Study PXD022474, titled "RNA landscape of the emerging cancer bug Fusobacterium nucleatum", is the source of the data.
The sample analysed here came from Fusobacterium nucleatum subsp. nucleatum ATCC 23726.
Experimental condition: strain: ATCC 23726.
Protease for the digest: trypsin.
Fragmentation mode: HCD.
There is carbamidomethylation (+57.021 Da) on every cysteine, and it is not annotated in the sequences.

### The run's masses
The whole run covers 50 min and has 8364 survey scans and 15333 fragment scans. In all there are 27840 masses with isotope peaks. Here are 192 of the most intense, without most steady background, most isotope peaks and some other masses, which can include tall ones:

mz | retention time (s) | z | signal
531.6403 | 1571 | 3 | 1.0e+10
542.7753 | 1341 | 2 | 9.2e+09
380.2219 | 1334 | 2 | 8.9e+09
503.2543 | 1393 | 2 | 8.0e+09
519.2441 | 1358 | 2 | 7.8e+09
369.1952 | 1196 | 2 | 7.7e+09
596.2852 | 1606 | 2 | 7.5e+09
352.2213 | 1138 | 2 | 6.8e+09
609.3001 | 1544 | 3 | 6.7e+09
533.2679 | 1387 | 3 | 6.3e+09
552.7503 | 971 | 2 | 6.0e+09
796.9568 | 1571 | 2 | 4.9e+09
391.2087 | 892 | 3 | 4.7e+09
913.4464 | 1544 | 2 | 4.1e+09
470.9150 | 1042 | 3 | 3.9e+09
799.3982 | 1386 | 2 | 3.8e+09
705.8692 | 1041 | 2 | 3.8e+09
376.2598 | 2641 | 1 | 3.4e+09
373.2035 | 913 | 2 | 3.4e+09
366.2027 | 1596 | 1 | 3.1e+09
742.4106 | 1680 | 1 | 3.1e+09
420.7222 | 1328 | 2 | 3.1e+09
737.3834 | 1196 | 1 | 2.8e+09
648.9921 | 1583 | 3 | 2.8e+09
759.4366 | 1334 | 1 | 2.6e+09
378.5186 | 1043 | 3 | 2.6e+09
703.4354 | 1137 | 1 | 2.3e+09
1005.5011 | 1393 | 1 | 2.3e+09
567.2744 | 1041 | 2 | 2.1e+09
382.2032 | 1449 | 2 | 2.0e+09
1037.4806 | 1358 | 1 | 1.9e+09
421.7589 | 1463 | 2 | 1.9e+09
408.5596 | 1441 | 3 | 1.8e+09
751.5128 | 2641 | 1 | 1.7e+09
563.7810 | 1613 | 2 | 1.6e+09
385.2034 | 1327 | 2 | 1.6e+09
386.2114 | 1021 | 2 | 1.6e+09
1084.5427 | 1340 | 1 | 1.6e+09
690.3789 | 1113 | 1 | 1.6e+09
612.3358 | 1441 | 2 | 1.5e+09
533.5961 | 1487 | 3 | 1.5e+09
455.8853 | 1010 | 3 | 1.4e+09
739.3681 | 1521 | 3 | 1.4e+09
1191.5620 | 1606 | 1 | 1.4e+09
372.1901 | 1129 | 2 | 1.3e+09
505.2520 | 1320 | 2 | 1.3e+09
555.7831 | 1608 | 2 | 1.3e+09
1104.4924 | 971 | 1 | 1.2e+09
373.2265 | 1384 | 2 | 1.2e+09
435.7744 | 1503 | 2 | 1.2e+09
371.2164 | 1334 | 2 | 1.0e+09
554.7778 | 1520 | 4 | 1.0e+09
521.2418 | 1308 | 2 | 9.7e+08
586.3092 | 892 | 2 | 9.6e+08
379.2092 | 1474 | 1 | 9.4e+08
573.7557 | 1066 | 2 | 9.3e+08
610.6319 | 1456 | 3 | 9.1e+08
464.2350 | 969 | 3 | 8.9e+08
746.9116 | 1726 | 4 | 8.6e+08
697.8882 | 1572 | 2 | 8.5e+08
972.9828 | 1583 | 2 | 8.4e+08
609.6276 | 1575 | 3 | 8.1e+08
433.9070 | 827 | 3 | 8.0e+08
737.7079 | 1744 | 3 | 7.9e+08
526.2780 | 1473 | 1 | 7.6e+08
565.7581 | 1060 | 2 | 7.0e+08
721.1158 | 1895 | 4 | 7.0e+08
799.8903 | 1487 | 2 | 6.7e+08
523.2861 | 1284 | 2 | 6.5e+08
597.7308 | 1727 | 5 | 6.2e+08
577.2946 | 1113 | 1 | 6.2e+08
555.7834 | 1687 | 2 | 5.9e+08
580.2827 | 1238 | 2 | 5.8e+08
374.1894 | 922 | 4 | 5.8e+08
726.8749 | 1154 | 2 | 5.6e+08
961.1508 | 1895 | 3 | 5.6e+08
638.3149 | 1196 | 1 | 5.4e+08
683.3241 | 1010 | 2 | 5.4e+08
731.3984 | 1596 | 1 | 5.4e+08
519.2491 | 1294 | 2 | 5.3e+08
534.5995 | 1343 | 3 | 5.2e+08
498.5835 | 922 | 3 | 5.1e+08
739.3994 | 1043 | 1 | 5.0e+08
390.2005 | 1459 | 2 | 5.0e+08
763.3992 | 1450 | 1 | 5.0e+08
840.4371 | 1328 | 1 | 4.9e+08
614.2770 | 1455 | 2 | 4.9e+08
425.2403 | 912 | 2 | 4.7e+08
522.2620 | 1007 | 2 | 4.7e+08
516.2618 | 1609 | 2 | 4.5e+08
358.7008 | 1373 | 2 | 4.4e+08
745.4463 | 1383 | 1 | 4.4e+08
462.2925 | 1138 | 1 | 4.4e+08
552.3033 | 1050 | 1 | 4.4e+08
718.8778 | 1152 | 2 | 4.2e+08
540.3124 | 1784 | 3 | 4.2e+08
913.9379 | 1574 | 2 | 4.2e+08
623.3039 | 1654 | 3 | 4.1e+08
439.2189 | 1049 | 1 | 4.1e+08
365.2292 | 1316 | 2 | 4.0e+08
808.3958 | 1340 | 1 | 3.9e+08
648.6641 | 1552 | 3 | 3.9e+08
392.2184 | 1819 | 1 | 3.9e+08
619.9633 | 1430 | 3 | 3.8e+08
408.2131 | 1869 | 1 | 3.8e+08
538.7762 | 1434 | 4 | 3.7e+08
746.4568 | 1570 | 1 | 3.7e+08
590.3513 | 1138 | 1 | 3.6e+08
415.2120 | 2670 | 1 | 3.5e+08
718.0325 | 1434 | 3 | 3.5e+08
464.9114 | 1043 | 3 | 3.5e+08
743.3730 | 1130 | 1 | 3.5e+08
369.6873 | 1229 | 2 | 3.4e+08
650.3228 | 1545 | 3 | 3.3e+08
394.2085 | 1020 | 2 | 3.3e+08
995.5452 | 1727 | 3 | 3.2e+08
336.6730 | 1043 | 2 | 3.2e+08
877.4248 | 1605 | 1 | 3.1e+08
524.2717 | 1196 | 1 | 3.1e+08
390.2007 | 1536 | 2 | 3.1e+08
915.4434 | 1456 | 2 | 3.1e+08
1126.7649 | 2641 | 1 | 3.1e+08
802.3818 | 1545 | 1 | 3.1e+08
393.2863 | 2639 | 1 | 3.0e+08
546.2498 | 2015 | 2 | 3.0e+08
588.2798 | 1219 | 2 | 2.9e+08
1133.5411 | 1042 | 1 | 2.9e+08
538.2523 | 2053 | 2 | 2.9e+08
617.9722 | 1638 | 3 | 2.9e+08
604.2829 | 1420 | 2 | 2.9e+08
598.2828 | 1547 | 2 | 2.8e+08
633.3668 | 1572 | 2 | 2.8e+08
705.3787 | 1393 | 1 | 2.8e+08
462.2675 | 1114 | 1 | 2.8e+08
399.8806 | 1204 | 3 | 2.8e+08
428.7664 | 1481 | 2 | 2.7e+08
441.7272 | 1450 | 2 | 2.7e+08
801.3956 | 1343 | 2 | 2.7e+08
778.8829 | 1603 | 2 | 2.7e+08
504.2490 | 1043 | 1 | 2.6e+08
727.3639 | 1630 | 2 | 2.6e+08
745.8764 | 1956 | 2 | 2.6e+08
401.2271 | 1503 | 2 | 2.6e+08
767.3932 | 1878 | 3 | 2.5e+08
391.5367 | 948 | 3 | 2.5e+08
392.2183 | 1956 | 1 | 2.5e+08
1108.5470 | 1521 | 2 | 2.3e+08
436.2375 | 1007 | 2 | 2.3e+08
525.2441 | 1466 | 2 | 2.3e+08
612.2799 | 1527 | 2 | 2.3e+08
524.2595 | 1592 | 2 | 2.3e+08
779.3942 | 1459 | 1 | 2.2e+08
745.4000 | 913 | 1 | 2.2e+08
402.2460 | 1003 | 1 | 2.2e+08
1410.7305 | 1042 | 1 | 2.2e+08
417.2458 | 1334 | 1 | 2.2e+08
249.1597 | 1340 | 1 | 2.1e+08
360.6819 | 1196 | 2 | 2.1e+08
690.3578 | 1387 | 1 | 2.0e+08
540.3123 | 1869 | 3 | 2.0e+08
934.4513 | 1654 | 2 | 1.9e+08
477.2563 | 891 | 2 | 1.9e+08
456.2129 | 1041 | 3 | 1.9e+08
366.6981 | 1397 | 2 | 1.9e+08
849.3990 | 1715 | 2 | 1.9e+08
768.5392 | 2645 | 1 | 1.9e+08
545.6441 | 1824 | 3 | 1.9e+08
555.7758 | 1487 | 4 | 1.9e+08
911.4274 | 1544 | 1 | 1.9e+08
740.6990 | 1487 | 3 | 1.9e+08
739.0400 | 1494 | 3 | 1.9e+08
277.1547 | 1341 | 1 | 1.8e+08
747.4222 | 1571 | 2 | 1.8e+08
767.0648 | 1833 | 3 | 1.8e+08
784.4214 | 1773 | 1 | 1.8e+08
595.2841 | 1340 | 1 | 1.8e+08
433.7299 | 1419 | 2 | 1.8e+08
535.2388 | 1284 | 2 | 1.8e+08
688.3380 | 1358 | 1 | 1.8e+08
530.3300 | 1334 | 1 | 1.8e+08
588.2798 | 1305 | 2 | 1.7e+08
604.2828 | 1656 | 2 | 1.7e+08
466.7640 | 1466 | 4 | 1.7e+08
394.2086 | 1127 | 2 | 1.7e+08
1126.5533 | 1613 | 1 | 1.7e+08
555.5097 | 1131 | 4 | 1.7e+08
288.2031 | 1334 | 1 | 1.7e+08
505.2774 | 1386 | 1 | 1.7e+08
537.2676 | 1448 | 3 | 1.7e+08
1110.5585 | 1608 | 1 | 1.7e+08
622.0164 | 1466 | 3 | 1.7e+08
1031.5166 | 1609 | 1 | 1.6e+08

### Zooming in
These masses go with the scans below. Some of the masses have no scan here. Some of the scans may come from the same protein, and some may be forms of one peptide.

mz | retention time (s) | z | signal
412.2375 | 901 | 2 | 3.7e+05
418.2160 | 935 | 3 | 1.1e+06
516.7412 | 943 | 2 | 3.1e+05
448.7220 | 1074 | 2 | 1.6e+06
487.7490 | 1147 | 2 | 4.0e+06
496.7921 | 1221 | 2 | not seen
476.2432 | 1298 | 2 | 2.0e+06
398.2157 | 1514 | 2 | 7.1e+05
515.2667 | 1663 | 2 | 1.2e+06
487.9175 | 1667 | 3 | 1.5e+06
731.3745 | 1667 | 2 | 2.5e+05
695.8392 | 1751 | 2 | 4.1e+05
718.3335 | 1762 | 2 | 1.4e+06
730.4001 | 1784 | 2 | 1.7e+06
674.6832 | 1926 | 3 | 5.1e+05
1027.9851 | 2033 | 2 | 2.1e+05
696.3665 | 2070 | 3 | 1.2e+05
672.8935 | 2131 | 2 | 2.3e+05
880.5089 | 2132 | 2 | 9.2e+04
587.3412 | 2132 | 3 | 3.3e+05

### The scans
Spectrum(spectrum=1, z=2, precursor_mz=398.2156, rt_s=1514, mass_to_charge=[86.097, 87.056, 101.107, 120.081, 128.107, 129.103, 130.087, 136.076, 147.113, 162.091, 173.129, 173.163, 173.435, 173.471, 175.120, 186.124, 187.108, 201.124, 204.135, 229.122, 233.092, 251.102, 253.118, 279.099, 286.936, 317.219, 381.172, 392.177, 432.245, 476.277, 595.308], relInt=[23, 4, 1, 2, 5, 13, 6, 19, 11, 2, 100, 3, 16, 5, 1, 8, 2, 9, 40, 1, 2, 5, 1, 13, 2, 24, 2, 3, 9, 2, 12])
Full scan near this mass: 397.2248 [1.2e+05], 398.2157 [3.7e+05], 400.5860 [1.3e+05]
Fragment ions: imm. L/I = 86.097; imm. K = 101.107; y1-H2O = 129.103; y1-NH3 = 130.087; imm. Y = 136.076; y1 = 147.113; a2 = 173.129; y2-H2O = 186.124; y2-NH3 = 187.108; b2 = 201.124; y2 = 204.135; int(YD-CO) = 251.102; int(YD) = 279.099; y3 = 317.219; y4 = 432.245; y5 = 595.308
Hits: {"SLYDIGK": 0.99}
From: TolC family protein (HMPREF0397_1344, D5RDQ9)

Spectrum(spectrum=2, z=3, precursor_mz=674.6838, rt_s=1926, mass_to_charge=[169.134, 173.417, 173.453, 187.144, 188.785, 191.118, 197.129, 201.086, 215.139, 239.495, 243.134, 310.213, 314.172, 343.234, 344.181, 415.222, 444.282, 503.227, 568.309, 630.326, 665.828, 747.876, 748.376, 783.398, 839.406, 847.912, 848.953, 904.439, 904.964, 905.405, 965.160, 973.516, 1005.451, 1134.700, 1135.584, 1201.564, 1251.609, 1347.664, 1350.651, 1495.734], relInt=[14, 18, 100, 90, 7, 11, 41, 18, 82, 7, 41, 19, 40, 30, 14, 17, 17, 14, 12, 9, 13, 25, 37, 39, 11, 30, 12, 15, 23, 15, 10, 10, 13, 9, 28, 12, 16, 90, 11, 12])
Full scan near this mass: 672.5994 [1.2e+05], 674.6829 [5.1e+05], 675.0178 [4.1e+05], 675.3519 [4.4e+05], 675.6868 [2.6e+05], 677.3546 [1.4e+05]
Fragment ions: a2 = 187.144; b2-H2O = 197.129; int(EA) = 201.086; b2 = 215.139; int(LE) = 243.134; b3-H2O = 310.213; int(LEA) = 314.172; y3 = 343.234; int(TLE) = 344.181; int(TLEA) = 415.222; y4 = 444.282; y9^2 = 568.309; y11-NH3^2 = 665.828; y12^2 = 747.876; y12^2 M+1 = 748.376; y13^2 = 783.398; y14-NH3^2 = 839.406; y14^2 = 847.912; y15^2 = 904.439; y9 = 1135.584; y11 = 1347.664
Hits: {"ITLEAFPDYWRGETPVK": 0.99}
From: ABC transporter, substrate-binding protein, family 5 (oppA3, D5RBV3)

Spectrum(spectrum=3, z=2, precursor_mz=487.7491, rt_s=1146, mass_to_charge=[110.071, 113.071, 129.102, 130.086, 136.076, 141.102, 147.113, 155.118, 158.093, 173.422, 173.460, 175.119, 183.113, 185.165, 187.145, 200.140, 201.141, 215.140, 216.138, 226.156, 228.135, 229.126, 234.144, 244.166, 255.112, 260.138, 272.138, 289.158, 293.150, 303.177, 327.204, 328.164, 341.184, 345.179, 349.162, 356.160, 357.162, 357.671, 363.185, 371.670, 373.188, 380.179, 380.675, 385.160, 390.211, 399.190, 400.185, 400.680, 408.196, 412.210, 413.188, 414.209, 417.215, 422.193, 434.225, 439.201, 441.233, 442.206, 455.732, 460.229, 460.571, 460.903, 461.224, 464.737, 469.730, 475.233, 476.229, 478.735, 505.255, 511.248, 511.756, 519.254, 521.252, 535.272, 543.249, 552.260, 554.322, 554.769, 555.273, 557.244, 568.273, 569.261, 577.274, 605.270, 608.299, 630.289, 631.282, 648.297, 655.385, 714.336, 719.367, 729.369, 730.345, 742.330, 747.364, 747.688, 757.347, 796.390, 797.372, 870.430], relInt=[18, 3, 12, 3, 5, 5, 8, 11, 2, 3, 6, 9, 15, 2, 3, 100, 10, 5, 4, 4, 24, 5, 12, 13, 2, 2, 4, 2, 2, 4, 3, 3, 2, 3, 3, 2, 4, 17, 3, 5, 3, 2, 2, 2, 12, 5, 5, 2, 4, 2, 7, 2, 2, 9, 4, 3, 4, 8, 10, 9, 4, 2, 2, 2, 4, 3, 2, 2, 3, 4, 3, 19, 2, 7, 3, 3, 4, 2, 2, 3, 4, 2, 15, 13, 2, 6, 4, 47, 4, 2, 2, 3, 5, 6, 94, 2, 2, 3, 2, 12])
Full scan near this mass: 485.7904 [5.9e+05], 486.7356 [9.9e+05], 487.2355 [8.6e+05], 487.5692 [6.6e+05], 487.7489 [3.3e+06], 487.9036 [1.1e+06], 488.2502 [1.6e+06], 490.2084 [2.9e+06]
Fragment ions: y1-NH3 = 158.093; y1 = 175.119; a2 = 200.140; a2 M+1 = 201.141; b2 = 228.135; y2-NH3 = 272.138; b3 = 327.204; y3-NH3 = 373.188; y3 = 390.211; y4 = 519.254; y5-H2O = 630.289; y5 = 648.297; y6-NH3 = 730.345; y6 = 747.364
Hits: {"NIVEETNR": 0.99}
From: ABC transporter, substrate-binding protein, family 5 (oppA3, D5RBV3)

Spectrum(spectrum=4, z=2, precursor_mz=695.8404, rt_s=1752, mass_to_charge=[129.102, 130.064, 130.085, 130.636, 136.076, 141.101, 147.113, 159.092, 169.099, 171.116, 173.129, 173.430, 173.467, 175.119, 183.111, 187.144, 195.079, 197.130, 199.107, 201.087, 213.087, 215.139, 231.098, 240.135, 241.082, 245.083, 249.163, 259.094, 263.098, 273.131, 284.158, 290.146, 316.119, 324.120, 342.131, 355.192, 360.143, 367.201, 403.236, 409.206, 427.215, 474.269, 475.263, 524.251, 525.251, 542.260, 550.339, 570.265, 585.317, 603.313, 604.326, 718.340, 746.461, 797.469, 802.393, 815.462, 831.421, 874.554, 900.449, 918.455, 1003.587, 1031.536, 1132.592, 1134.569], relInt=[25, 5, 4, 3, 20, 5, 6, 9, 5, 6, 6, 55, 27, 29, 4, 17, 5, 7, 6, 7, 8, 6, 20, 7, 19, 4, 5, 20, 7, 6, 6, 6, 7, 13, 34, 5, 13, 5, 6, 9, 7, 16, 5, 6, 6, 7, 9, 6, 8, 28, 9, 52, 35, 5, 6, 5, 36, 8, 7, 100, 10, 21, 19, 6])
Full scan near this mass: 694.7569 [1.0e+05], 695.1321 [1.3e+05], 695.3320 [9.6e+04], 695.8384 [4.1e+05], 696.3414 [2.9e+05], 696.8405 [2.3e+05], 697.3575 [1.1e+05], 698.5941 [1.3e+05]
Fragment ions: y1 = 175.119; int(TL-CO) = 187.144; int(TL-H2O) = 197.130; int(EA) = 201.087; int(TL) = 215.139; a2 = 231.098; b2-H2O = 241.082; b2 = 259.094; y2 = 290.146; b3-H2O = 342.131; b3 = 360.143; y3 = 403.236; y4 = 474.269; y5 = 603.313; y6 = 718.340; y7 = 831.421; y8-H2O = 900.449; y8 = 918.455; y9 = 1031.536; y10 = 1132.592
Hits: {"EETLSIDEALDR": 0.99}
From: TolC family protein (HMPREF0397_1344, D5RDQ9)

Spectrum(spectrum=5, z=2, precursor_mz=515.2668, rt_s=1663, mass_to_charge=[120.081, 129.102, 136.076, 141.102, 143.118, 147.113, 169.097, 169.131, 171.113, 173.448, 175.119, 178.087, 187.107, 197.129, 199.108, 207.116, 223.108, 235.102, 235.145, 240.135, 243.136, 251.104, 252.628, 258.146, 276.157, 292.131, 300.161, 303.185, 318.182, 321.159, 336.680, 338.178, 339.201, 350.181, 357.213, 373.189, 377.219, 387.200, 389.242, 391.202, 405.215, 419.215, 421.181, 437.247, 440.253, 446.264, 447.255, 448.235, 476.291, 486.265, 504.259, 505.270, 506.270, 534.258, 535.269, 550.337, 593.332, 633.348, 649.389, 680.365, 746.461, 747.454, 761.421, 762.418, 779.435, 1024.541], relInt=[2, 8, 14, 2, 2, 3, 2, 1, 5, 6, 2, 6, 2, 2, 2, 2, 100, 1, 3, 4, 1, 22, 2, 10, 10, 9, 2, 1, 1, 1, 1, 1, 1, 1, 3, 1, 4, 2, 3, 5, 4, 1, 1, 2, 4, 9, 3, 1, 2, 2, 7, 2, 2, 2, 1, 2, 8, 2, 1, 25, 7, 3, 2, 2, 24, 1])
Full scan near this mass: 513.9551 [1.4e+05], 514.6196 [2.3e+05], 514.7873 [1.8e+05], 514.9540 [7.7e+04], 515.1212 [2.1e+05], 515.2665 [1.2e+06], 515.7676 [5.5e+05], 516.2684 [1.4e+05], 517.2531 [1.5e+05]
Fragment ions: imm. F = 120.081; y1-H2O = 129.102; imm. Y = 136.076; int(GI-CO) = 143.118; y1 = 147.113; int(VS-H2O) = 169.097; int(GI) = 171.113; int(VS) = 187.107; a2 = 223.108; int(IE) = 243.136; b2 = 251.104; y2-H2O = 258.146; y2 = 276.157; int(SFG) = 292.131; int(FGI) = 318.182; y3 = 389.242; int(VSFG) = 391.202; int(SFGI) = 405.215; y4 = 446.264; y5 = 593.332; y6 = 680.365; y7-H2O = 761.421; y7 = 779.435
Hits: {"SYVSFGIEK": 0.99}
From: TolC family protein (HMPREF0397_1344, D5RDQ9)

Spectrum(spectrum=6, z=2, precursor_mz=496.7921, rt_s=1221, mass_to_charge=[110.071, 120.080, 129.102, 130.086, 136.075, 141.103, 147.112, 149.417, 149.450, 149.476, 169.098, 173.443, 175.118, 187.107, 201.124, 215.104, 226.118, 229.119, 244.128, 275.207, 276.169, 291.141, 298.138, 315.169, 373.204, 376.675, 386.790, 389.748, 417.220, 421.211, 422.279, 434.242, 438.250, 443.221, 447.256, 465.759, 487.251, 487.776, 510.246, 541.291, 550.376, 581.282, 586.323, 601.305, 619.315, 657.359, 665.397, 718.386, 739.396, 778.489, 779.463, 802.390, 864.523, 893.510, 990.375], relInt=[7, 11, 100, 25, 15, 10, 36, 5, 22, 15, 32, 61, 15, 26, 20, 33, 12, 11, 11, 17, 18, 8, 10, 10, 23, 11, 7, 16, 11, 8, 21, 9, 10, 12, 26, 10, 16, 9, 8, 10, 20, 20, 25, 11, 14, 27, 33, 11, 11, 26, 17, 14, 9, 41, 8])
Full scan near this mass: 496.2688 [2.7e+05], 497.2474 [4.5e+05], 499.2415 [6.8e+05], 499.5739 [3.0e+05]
Fragment ions: imm. F = 120.080; y1-H2O = 129.102; y1-NH3 = 130.086; y1 = 147.112; a2 = 187.107; b2 = 215.104; y2 = 275.207; y6^2 = 389.748; y3 = 422.279; y7-H2O^2 = 438.250; b4 = 443.221; y7^2 = 447.256; y4 = 550.376; y5 = 665.397; b6 = 718.386; y6 = 778.489; y7 = 893.510
Hits: {"VDLDKFKK": 0.99}
From: TolC family protein (HMPREF0397_1344, D5RDQ9)

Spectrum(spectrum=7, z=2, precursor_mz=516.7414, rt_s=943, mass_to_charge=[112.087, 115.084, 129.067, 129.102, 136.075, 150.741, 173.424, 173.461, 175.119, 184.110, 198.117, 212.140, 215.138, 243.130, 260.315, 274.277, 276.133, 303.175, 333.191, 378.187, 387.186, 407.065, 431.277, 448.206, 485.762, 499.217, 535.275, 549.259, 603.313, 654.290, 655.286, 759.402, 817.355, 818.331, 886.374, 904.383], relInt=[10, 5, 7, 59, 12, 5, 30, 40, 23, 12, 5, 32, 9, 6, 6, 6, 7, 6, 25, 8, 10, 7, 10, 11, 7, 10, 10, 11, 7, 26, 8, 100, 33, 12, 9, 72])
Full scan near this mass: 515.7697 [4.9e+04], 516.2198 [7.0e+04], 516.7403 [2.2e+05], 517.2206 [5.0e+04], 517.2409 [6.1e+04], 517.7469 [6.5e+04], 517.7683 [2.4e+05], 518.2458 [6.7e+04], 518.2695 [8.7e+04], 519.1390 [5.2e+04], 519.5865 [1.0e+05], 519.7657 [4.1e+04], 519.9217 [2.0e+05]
Fragment ions: imm. R-NH3 = 112.087; imm. Y = 136.075; y1 = 175.119; y5 = 654.290; y6 = 817.355; y7-H2O = 886.374; y7 = 904.383
Hits: {"KSYSNYDR": 0.99}
From: TolC family protein (HMPREF0397_1344, D5RDQ9)

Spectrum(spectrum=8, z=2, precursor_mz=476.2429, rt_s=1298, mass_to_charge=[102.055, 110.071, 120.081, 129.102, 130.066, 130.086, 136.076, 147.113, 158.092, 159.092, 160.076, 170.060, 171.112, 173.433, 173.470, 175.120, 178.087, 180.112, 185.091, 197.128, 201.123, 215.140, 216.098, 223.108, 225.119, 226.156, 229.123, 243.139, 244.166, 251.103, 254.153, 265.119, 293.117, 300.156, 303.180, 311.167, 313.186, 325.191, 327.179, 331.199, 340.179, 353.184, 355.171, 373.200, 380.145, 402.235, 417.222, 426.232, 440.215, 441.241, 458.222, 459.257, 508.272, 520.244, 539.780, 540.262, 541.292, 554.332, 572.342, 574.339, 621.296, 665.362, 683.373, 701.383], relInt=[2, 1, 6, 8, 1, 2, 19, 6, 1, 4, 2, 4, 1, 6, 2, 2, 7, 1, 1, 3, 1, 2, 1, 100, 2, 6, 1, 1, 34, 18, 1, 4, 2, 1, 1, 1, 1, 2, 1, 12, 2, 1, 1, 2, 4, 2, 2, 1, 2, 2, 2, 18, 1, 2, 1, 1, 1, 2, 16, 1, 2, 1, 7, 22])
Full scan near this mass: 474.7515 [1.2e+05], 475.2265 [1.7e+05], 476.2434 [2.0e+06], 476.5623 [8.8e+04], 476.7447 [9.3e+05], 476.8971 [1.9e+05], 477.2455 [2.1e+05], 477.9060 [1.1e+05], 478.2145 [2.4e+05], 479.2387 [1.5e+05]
Fragment ions: imm. E = 102.055; y1-H2O = 129.102; y1-NH3 = 130.086; imm. Y = 136.076; y1 = 147.113; int(LG) = 171.112; int(SP) = 185.091; int(GAS) = 216.098; a2 = 223.108; y2-H2O = 226.156; y2 = 244.166; b2 = 251.103; int(ELG) = 300.156; y3-H2O = 313.186; y3 = 331.199; b3 = 380.145; y4 = 402.235; y5 = 459.257; y6-H2O = 554.332; y6 = 572.342; y7-H2O = 683.373; y7 = 701.383
Hits: {"SYELGASPK": 0.99}
From: TolC family protein (HMPREF0397_1344, D5RDQ9)

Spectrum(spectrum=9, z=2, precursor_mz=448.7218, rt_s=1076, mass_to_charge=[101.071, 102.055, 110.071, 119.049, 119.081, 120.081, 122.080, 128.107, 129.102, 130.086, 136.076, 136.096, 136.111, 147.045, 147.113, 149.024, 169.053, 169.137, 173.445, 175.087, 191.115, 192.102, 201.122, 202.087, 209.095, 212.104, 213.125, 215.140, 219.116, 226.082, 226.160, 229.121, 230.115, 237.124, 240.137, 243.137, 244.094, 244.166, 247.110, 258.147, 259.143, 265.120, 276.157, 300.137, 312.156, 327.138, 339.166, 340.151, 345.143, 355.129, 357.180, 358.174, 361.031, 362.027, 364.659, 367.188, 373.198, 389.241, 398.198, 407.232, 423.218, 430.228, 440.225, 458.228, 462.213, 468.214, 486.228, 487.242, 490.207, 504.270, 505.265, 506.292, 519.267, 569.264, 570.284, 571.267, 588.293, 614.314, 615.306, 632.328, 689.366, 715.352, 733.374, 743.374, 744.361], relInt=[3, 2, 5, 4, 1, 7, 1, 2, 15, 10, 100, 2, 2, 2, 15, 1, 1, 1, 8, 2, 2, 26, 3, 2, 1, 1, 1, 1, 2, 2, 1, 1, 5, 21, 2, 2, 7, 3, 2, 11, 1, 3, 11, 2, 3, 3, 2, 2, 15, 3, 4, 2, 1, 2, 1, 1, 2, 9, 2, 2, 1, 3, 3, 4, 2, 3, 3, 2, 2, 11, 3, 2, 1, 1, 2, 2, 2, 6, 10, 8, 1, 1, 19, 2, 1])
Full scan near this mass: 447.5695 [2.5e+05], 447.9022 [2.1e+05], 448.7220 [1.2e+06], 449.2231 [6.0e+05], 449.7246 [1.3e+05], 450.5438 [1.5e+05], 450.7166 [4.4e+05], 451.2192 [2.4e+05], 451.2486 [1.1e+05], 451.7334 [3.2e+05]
Fragment ions: imm. Q = 101.071; imm. E = 102.055; y1-H2O = 129.102; y1-NH3 = 130.086; imm. Y = 136.076; y1 = 147.113; int(DI-CO) = 201.122; int(TQ-H2O) = 212.104; int(IE-CO) = 215.140; int(DI) = 229.121; int(TQ) = 230.115; a2 = 237.124; int(IE) = 243.137; int(QD) = 244.094; b2-H2O = 247.110; y2-H2O = 258.147; b2 = 265.120; y2 = 276.157; int(TQD) = 345.143; int(QDI) = 357.180; y6^2 = 367.188; y3 = 389.241; int(TQDI) = 458.228; y4-NH3 = 487.242; y4 = 504.270; y5-H2O = 614.314; y5-NH3 = 615.306; y5 = 632.328; y6 = 733.374
Hits: {"YTQDIEK": 0.99}
From: ABC transporter, substrate-binding protein, family 5 (oppA3, D5RBV3)

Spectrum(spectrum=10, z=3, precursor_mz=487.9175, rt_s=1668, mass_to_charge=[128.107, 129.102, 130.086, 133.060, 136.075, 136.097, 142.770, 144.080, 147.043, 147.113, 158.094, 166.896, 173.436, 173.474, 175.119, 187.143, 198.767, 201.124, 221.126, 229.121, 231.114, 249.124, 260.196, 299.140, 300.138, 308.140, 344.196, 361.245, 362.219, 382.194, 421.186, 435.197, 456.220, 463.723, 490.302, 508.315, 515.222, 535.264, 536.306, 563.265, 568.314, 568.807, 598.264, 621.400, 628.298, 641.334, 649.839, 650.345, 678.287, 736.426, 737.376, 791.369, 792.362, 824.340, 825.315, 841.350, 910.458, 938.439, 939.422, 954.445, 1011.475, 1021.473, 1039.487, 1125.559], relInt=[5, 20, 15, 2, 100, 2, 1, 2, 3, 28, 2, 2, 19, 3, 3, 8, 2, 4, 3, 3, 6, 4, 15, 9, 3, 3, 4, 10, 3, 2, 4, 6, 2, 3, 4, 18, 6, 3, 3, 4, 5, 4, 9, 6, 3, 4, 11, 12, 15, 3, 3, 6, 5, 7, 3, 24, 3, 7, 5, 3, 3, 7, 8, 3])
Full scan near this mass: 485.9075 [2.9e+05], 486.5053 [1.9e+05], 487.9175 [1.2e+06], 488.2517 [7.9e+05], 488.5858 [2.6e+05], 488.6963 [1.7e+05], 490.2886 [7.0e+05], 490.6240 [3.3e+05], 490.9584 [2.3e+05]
Fragment ions: y1-H2O = 129.102; y1-NH3 = 130.086; imm. Y = 136.075; y1 = 147.113; int(DL-CO) = 201.124; int(DL) = 229.121; int(FT-H2O) = 231.114; int(FT) = 249.124; y2 = 260.196; a2 = 299.140; y3 = 361.245; b6^2 = 421.186; int(YRD) = 435.197; y4-H2O = 490.302; y4 = 508.315; int(RDQD) = 515.222; y9^2 = 568.314; b4 = 598.264; y5 = 621.400; y10-NH3^2 = 641.334; y10^2 = 649.839; y10^2 M+1 = 650.345; y6 = 736.426; b6 = 841.350; b7 = 954.445
Hits: {"YYRDQDLFTIK": 0.99}
From: TolC family protein (HMPREF0397_1344, D5RDQ9)

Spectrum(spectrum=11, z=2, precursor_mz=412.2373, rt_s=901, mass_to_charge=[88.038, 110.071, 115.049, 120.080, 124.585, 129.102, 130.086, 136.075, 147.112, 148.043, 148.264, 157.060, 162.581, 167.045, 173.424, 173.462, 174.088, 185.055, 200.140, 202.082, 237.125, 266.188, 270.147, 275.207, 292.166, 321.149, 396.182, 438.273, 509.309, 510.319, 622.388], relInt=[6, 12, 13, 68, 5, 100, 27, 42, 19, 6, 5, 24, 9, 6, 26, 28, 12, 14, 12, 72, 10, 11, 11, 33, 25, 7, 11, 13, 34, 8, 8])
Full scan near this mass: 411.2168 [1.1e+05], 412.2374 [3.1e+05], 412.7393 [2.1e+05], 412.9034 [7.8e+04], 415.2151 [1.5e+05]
Fragment ions: y1-H2O = 129.102; y1-NH3 = 130.086; imm. Y = 136.075; y1 = 147.112; a2 = 174.088; b2-NH3 = 185.055; b2 = 202.082; y2 = 275.207; int(YK) = 292.166; y3 = 438.273; y4 = 509.309; y5 = 622.388
Hits: {"SNIAYKK": 0.99}
From: TolC family protein (HMPREF0397_1344, D5RDQ9)

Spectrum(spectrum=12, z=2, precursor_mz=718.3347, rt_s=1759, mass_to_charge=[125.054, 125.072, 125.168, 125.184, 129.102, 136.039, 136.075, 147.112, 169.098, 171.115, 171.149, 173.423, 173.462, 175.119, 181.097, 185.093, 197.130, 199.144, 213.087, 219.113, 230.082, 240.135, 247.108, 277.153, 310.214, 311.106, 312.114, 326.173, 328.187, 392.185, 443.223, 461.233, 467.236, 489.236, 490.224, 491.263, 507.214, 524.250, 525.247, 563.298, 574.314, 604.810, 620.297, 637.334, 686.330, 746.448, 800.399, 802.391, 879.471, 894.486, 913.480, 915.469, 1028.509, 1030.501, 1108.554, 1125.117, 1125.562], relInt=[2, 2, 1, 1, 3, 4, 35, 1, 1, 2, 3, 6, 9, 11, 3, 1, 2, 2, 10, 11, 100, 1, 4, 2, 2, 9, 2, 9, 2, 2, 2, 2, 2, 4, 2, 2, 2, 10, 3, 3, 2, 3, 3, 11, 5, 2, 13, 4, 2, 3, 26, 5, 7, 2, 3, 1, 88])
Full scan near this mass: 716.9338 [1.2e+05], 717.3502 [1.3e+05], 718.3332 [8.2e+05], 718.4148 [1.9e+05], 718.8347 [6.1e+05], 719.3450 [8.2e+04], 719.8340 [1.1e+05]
Fragment ions: imm. Y = 136.075; int(LG) = 171.115; y1 = 175.119; int(PD-CO) = 185.093; int(PD) = 213.087; b2-CH4SO = 247.108; b2 = 311.106; int(PDL) = 326.173; y6-NH3^2 = 392.185; int(PDLY) = 489.236; y4-NH3 = 507.214; y4 = 524.250; y5-NH3 = 620.297; y5 = 637.334; y6 = 800.399; y7 = 913.480; y8 = 1028.509; y9 = 1125.562
Hits: {"YM[+15.9949]PDLYLGYER": 0.99}
From: TolC family protein (HMPREF0397_1344, D5RDQ9)

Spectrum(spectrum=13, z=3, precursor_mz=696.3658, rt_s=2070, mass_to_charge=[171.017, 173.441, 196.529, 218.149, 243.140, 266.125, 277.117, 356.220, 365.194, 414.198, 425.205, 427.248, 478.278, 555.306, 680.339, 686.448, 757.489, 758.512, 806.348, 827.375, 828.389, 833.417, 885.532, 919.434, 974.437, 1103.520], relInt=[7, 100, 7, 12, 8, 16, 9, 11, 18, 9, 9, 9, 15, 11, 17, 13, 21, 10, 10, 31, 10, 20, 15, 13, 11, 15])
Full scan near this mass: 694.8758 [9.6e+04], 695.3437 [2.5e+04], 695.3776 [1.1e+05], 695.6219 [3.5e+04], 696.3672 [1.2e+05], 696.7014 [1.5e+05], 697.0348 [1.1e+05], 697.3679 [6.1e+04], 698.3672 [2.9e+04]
Fragment ions: y2 = 218.149; b3 = 266.125; int(FE) = 277.117; int(IEL) = 356.220; b4 = 365.194; b5 = 478.278; b7 = 680.339; y6 = 686.448; y7 = 757.489; b8 = 827.375; b9 = 974.437
Hits: {"GAHVISDM[+15.9949]FEVQAIELIAK": 0.99}
From: Alcohol dehydrogenase, iron-dependent (HMPREF0397_0443, D5RB58)

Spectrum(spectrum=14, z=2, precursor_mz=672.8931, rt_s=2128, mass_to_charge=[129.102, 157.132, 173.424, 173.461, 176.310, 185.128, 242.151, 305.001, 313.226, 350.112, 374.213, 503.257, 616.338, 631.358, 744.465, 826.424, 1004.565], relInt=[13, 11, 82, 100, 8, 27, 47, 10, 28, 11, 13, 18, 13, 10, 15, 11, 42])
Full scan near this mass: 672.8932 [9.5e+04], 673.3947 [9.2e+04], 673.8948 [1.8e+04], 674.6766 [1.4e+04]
Fragment ions: y1-H2O = 129.102; a2 = 157.132; b2 = 185.128; b3 = 242.151; int(PYLEI) = 616.338; y5 = 631.358; y6 = 744.465; y8 = 1004.565
Hits: {"IAGVPYLEILEK": 0.90}
From: Imidazolonepropionase (hutI, Q8RFG1)

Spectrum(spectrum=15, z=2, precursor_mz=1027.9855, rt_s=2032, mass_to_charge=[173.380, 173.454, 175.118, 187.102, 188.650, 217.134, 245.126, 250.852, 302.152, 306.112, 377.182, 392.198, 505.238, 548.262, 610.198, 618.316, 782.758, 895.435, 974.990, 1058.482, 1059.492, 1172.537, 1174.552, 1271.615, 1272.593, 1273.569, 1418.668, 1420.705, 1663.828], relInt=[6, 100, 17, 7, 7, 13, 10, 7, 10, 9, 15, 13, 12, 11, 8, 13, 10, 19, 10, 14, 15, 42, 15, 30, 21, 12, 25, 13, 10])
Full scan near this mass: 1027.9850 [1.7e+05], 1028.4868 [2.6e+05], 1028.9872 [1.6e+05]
Fragment ions: y1 = 175.118; int(GPF) = 302.152; y3 = 377.182; int(PFF) = 392.198; y4 = 505.238; y5 = 618.316; y7 = 895.435; y8 = 1058.482; y8 M+1 = 1059.492; y9 = 1172.537; y10 = 1271.615; y11 = 1418.668
Hits: {"ATYGPFFVNYNYIQSDR": 0.99}
From: TolC family protein (HMPREF0397_1344, D5RDQ9)

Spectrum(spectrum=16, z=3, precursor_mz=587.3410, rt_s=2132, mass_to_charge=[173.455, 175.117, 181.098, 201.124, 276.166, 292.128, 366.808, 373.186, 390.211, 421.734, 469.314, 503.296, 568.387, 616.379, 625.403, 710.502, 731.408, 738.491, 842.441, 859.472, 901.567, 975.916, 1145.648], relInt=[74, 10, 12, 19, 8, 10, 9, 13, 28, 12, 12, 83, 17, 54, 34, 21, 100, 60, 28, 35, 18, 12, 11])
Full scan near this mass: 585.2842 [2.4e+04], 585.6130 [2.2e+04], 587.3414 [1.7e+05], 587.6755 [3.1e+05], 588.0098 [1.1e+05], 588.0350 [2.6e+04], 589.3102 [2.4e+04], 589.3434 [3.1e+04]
Fragment ions: y1 = 175.117; y2 = 276.166; int(YQ) = 292.128; y3-NH3 = 373.186; y3 = 390.211; b4 = 469.314; y4 = 503.296; b5 = 568.387; y5 = 616.379; b6 = 625.403; y6 = 731.408; b7 = 738.491; y7-NH3 = 842.441; y7 = 859.472; b8 = 901.567
Hits: {"KINLVGLYQDILNTR": 0.99}
From: TolC family protein (HMPREF0397_1344, D5RDQ9)

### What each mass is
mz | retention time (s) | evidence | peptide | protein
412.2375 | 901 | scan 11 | SNIAYKK | TolC family protein (D5RDQ9)
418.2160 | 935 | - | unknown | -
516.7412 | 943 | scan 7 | KSYSNYDR | TolC family protein (D5RDQ9)
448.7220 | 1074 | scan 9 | YTQDIEK | oppA3
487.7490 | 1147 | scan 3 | NIVEETNR | oppA3
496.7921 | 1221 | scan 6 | VDLDKFKK | TolC family protein (D5RDQ9)
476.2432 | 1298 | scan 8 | SYELGASPK | TolC family protein (D5RDQ9)
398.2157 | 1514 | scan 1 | SLYDIGK | TolC family protein (D5RDQ9)
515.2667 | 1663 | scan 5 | SYVSFGIEK | TolC family protein (D5RDQ9)
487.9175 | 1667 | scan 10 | YYRDQDLFTIK | TolC family protein (D5RDQ9)
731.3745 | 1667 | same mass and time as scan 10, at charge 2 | YYRDQDLFTIK | TolC family protein (D5RDQ9)
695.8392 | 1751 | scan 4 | EETLSIDEALDR | TolC family protein (D5RDQ9)
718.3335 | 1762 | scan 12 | YM[+15.9949]PDLYLGYER | TolC family protein (D5RDQ9)
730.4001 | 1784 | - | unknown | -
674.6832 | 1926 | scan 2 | ITLEAFPDYWRGETPVK | oppA3
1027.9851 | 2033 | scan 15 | ATYGPFFVNYNYIQSDR | TolC family protein (D5RDQ9)
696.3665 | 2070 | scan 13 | GAHVISDM[+15.9949]FEVQAIELIAK | Alcohol dehydrogenase, iron-dependent (D5RB58)
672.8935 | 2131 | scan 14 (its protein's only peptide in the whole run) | IAGVPYLEILEK | hutI (rests on one peptide)
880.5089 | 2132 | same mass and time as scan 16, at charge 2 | KINLVGLYQDILNTR | TolC family protein (D5RDQ9)
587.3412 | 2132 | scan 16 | KINLVGLYQDILNTR | TolC family protein (D5RDQ9)

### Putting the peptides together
- Scans 1, 4, 5, 6, 7, 8, 10, 11, 12, 15 and 16: 11 peptides of TolC family protein (HMPREF0397_1344, D5RDQ9). These scans cover residues 25-36, 99-124, 160-174, 189-205, 231-237, 285-303, 313-323 and 381-387 of its 437 residues.
- Scans 2, 3 and 9: 3 peptides of ABC transporter, substrate-binding protein, family 5 (oppA3, D5RBV3). These scans cover residues 205-221, 227-234 and 332-338 of its 511 residues.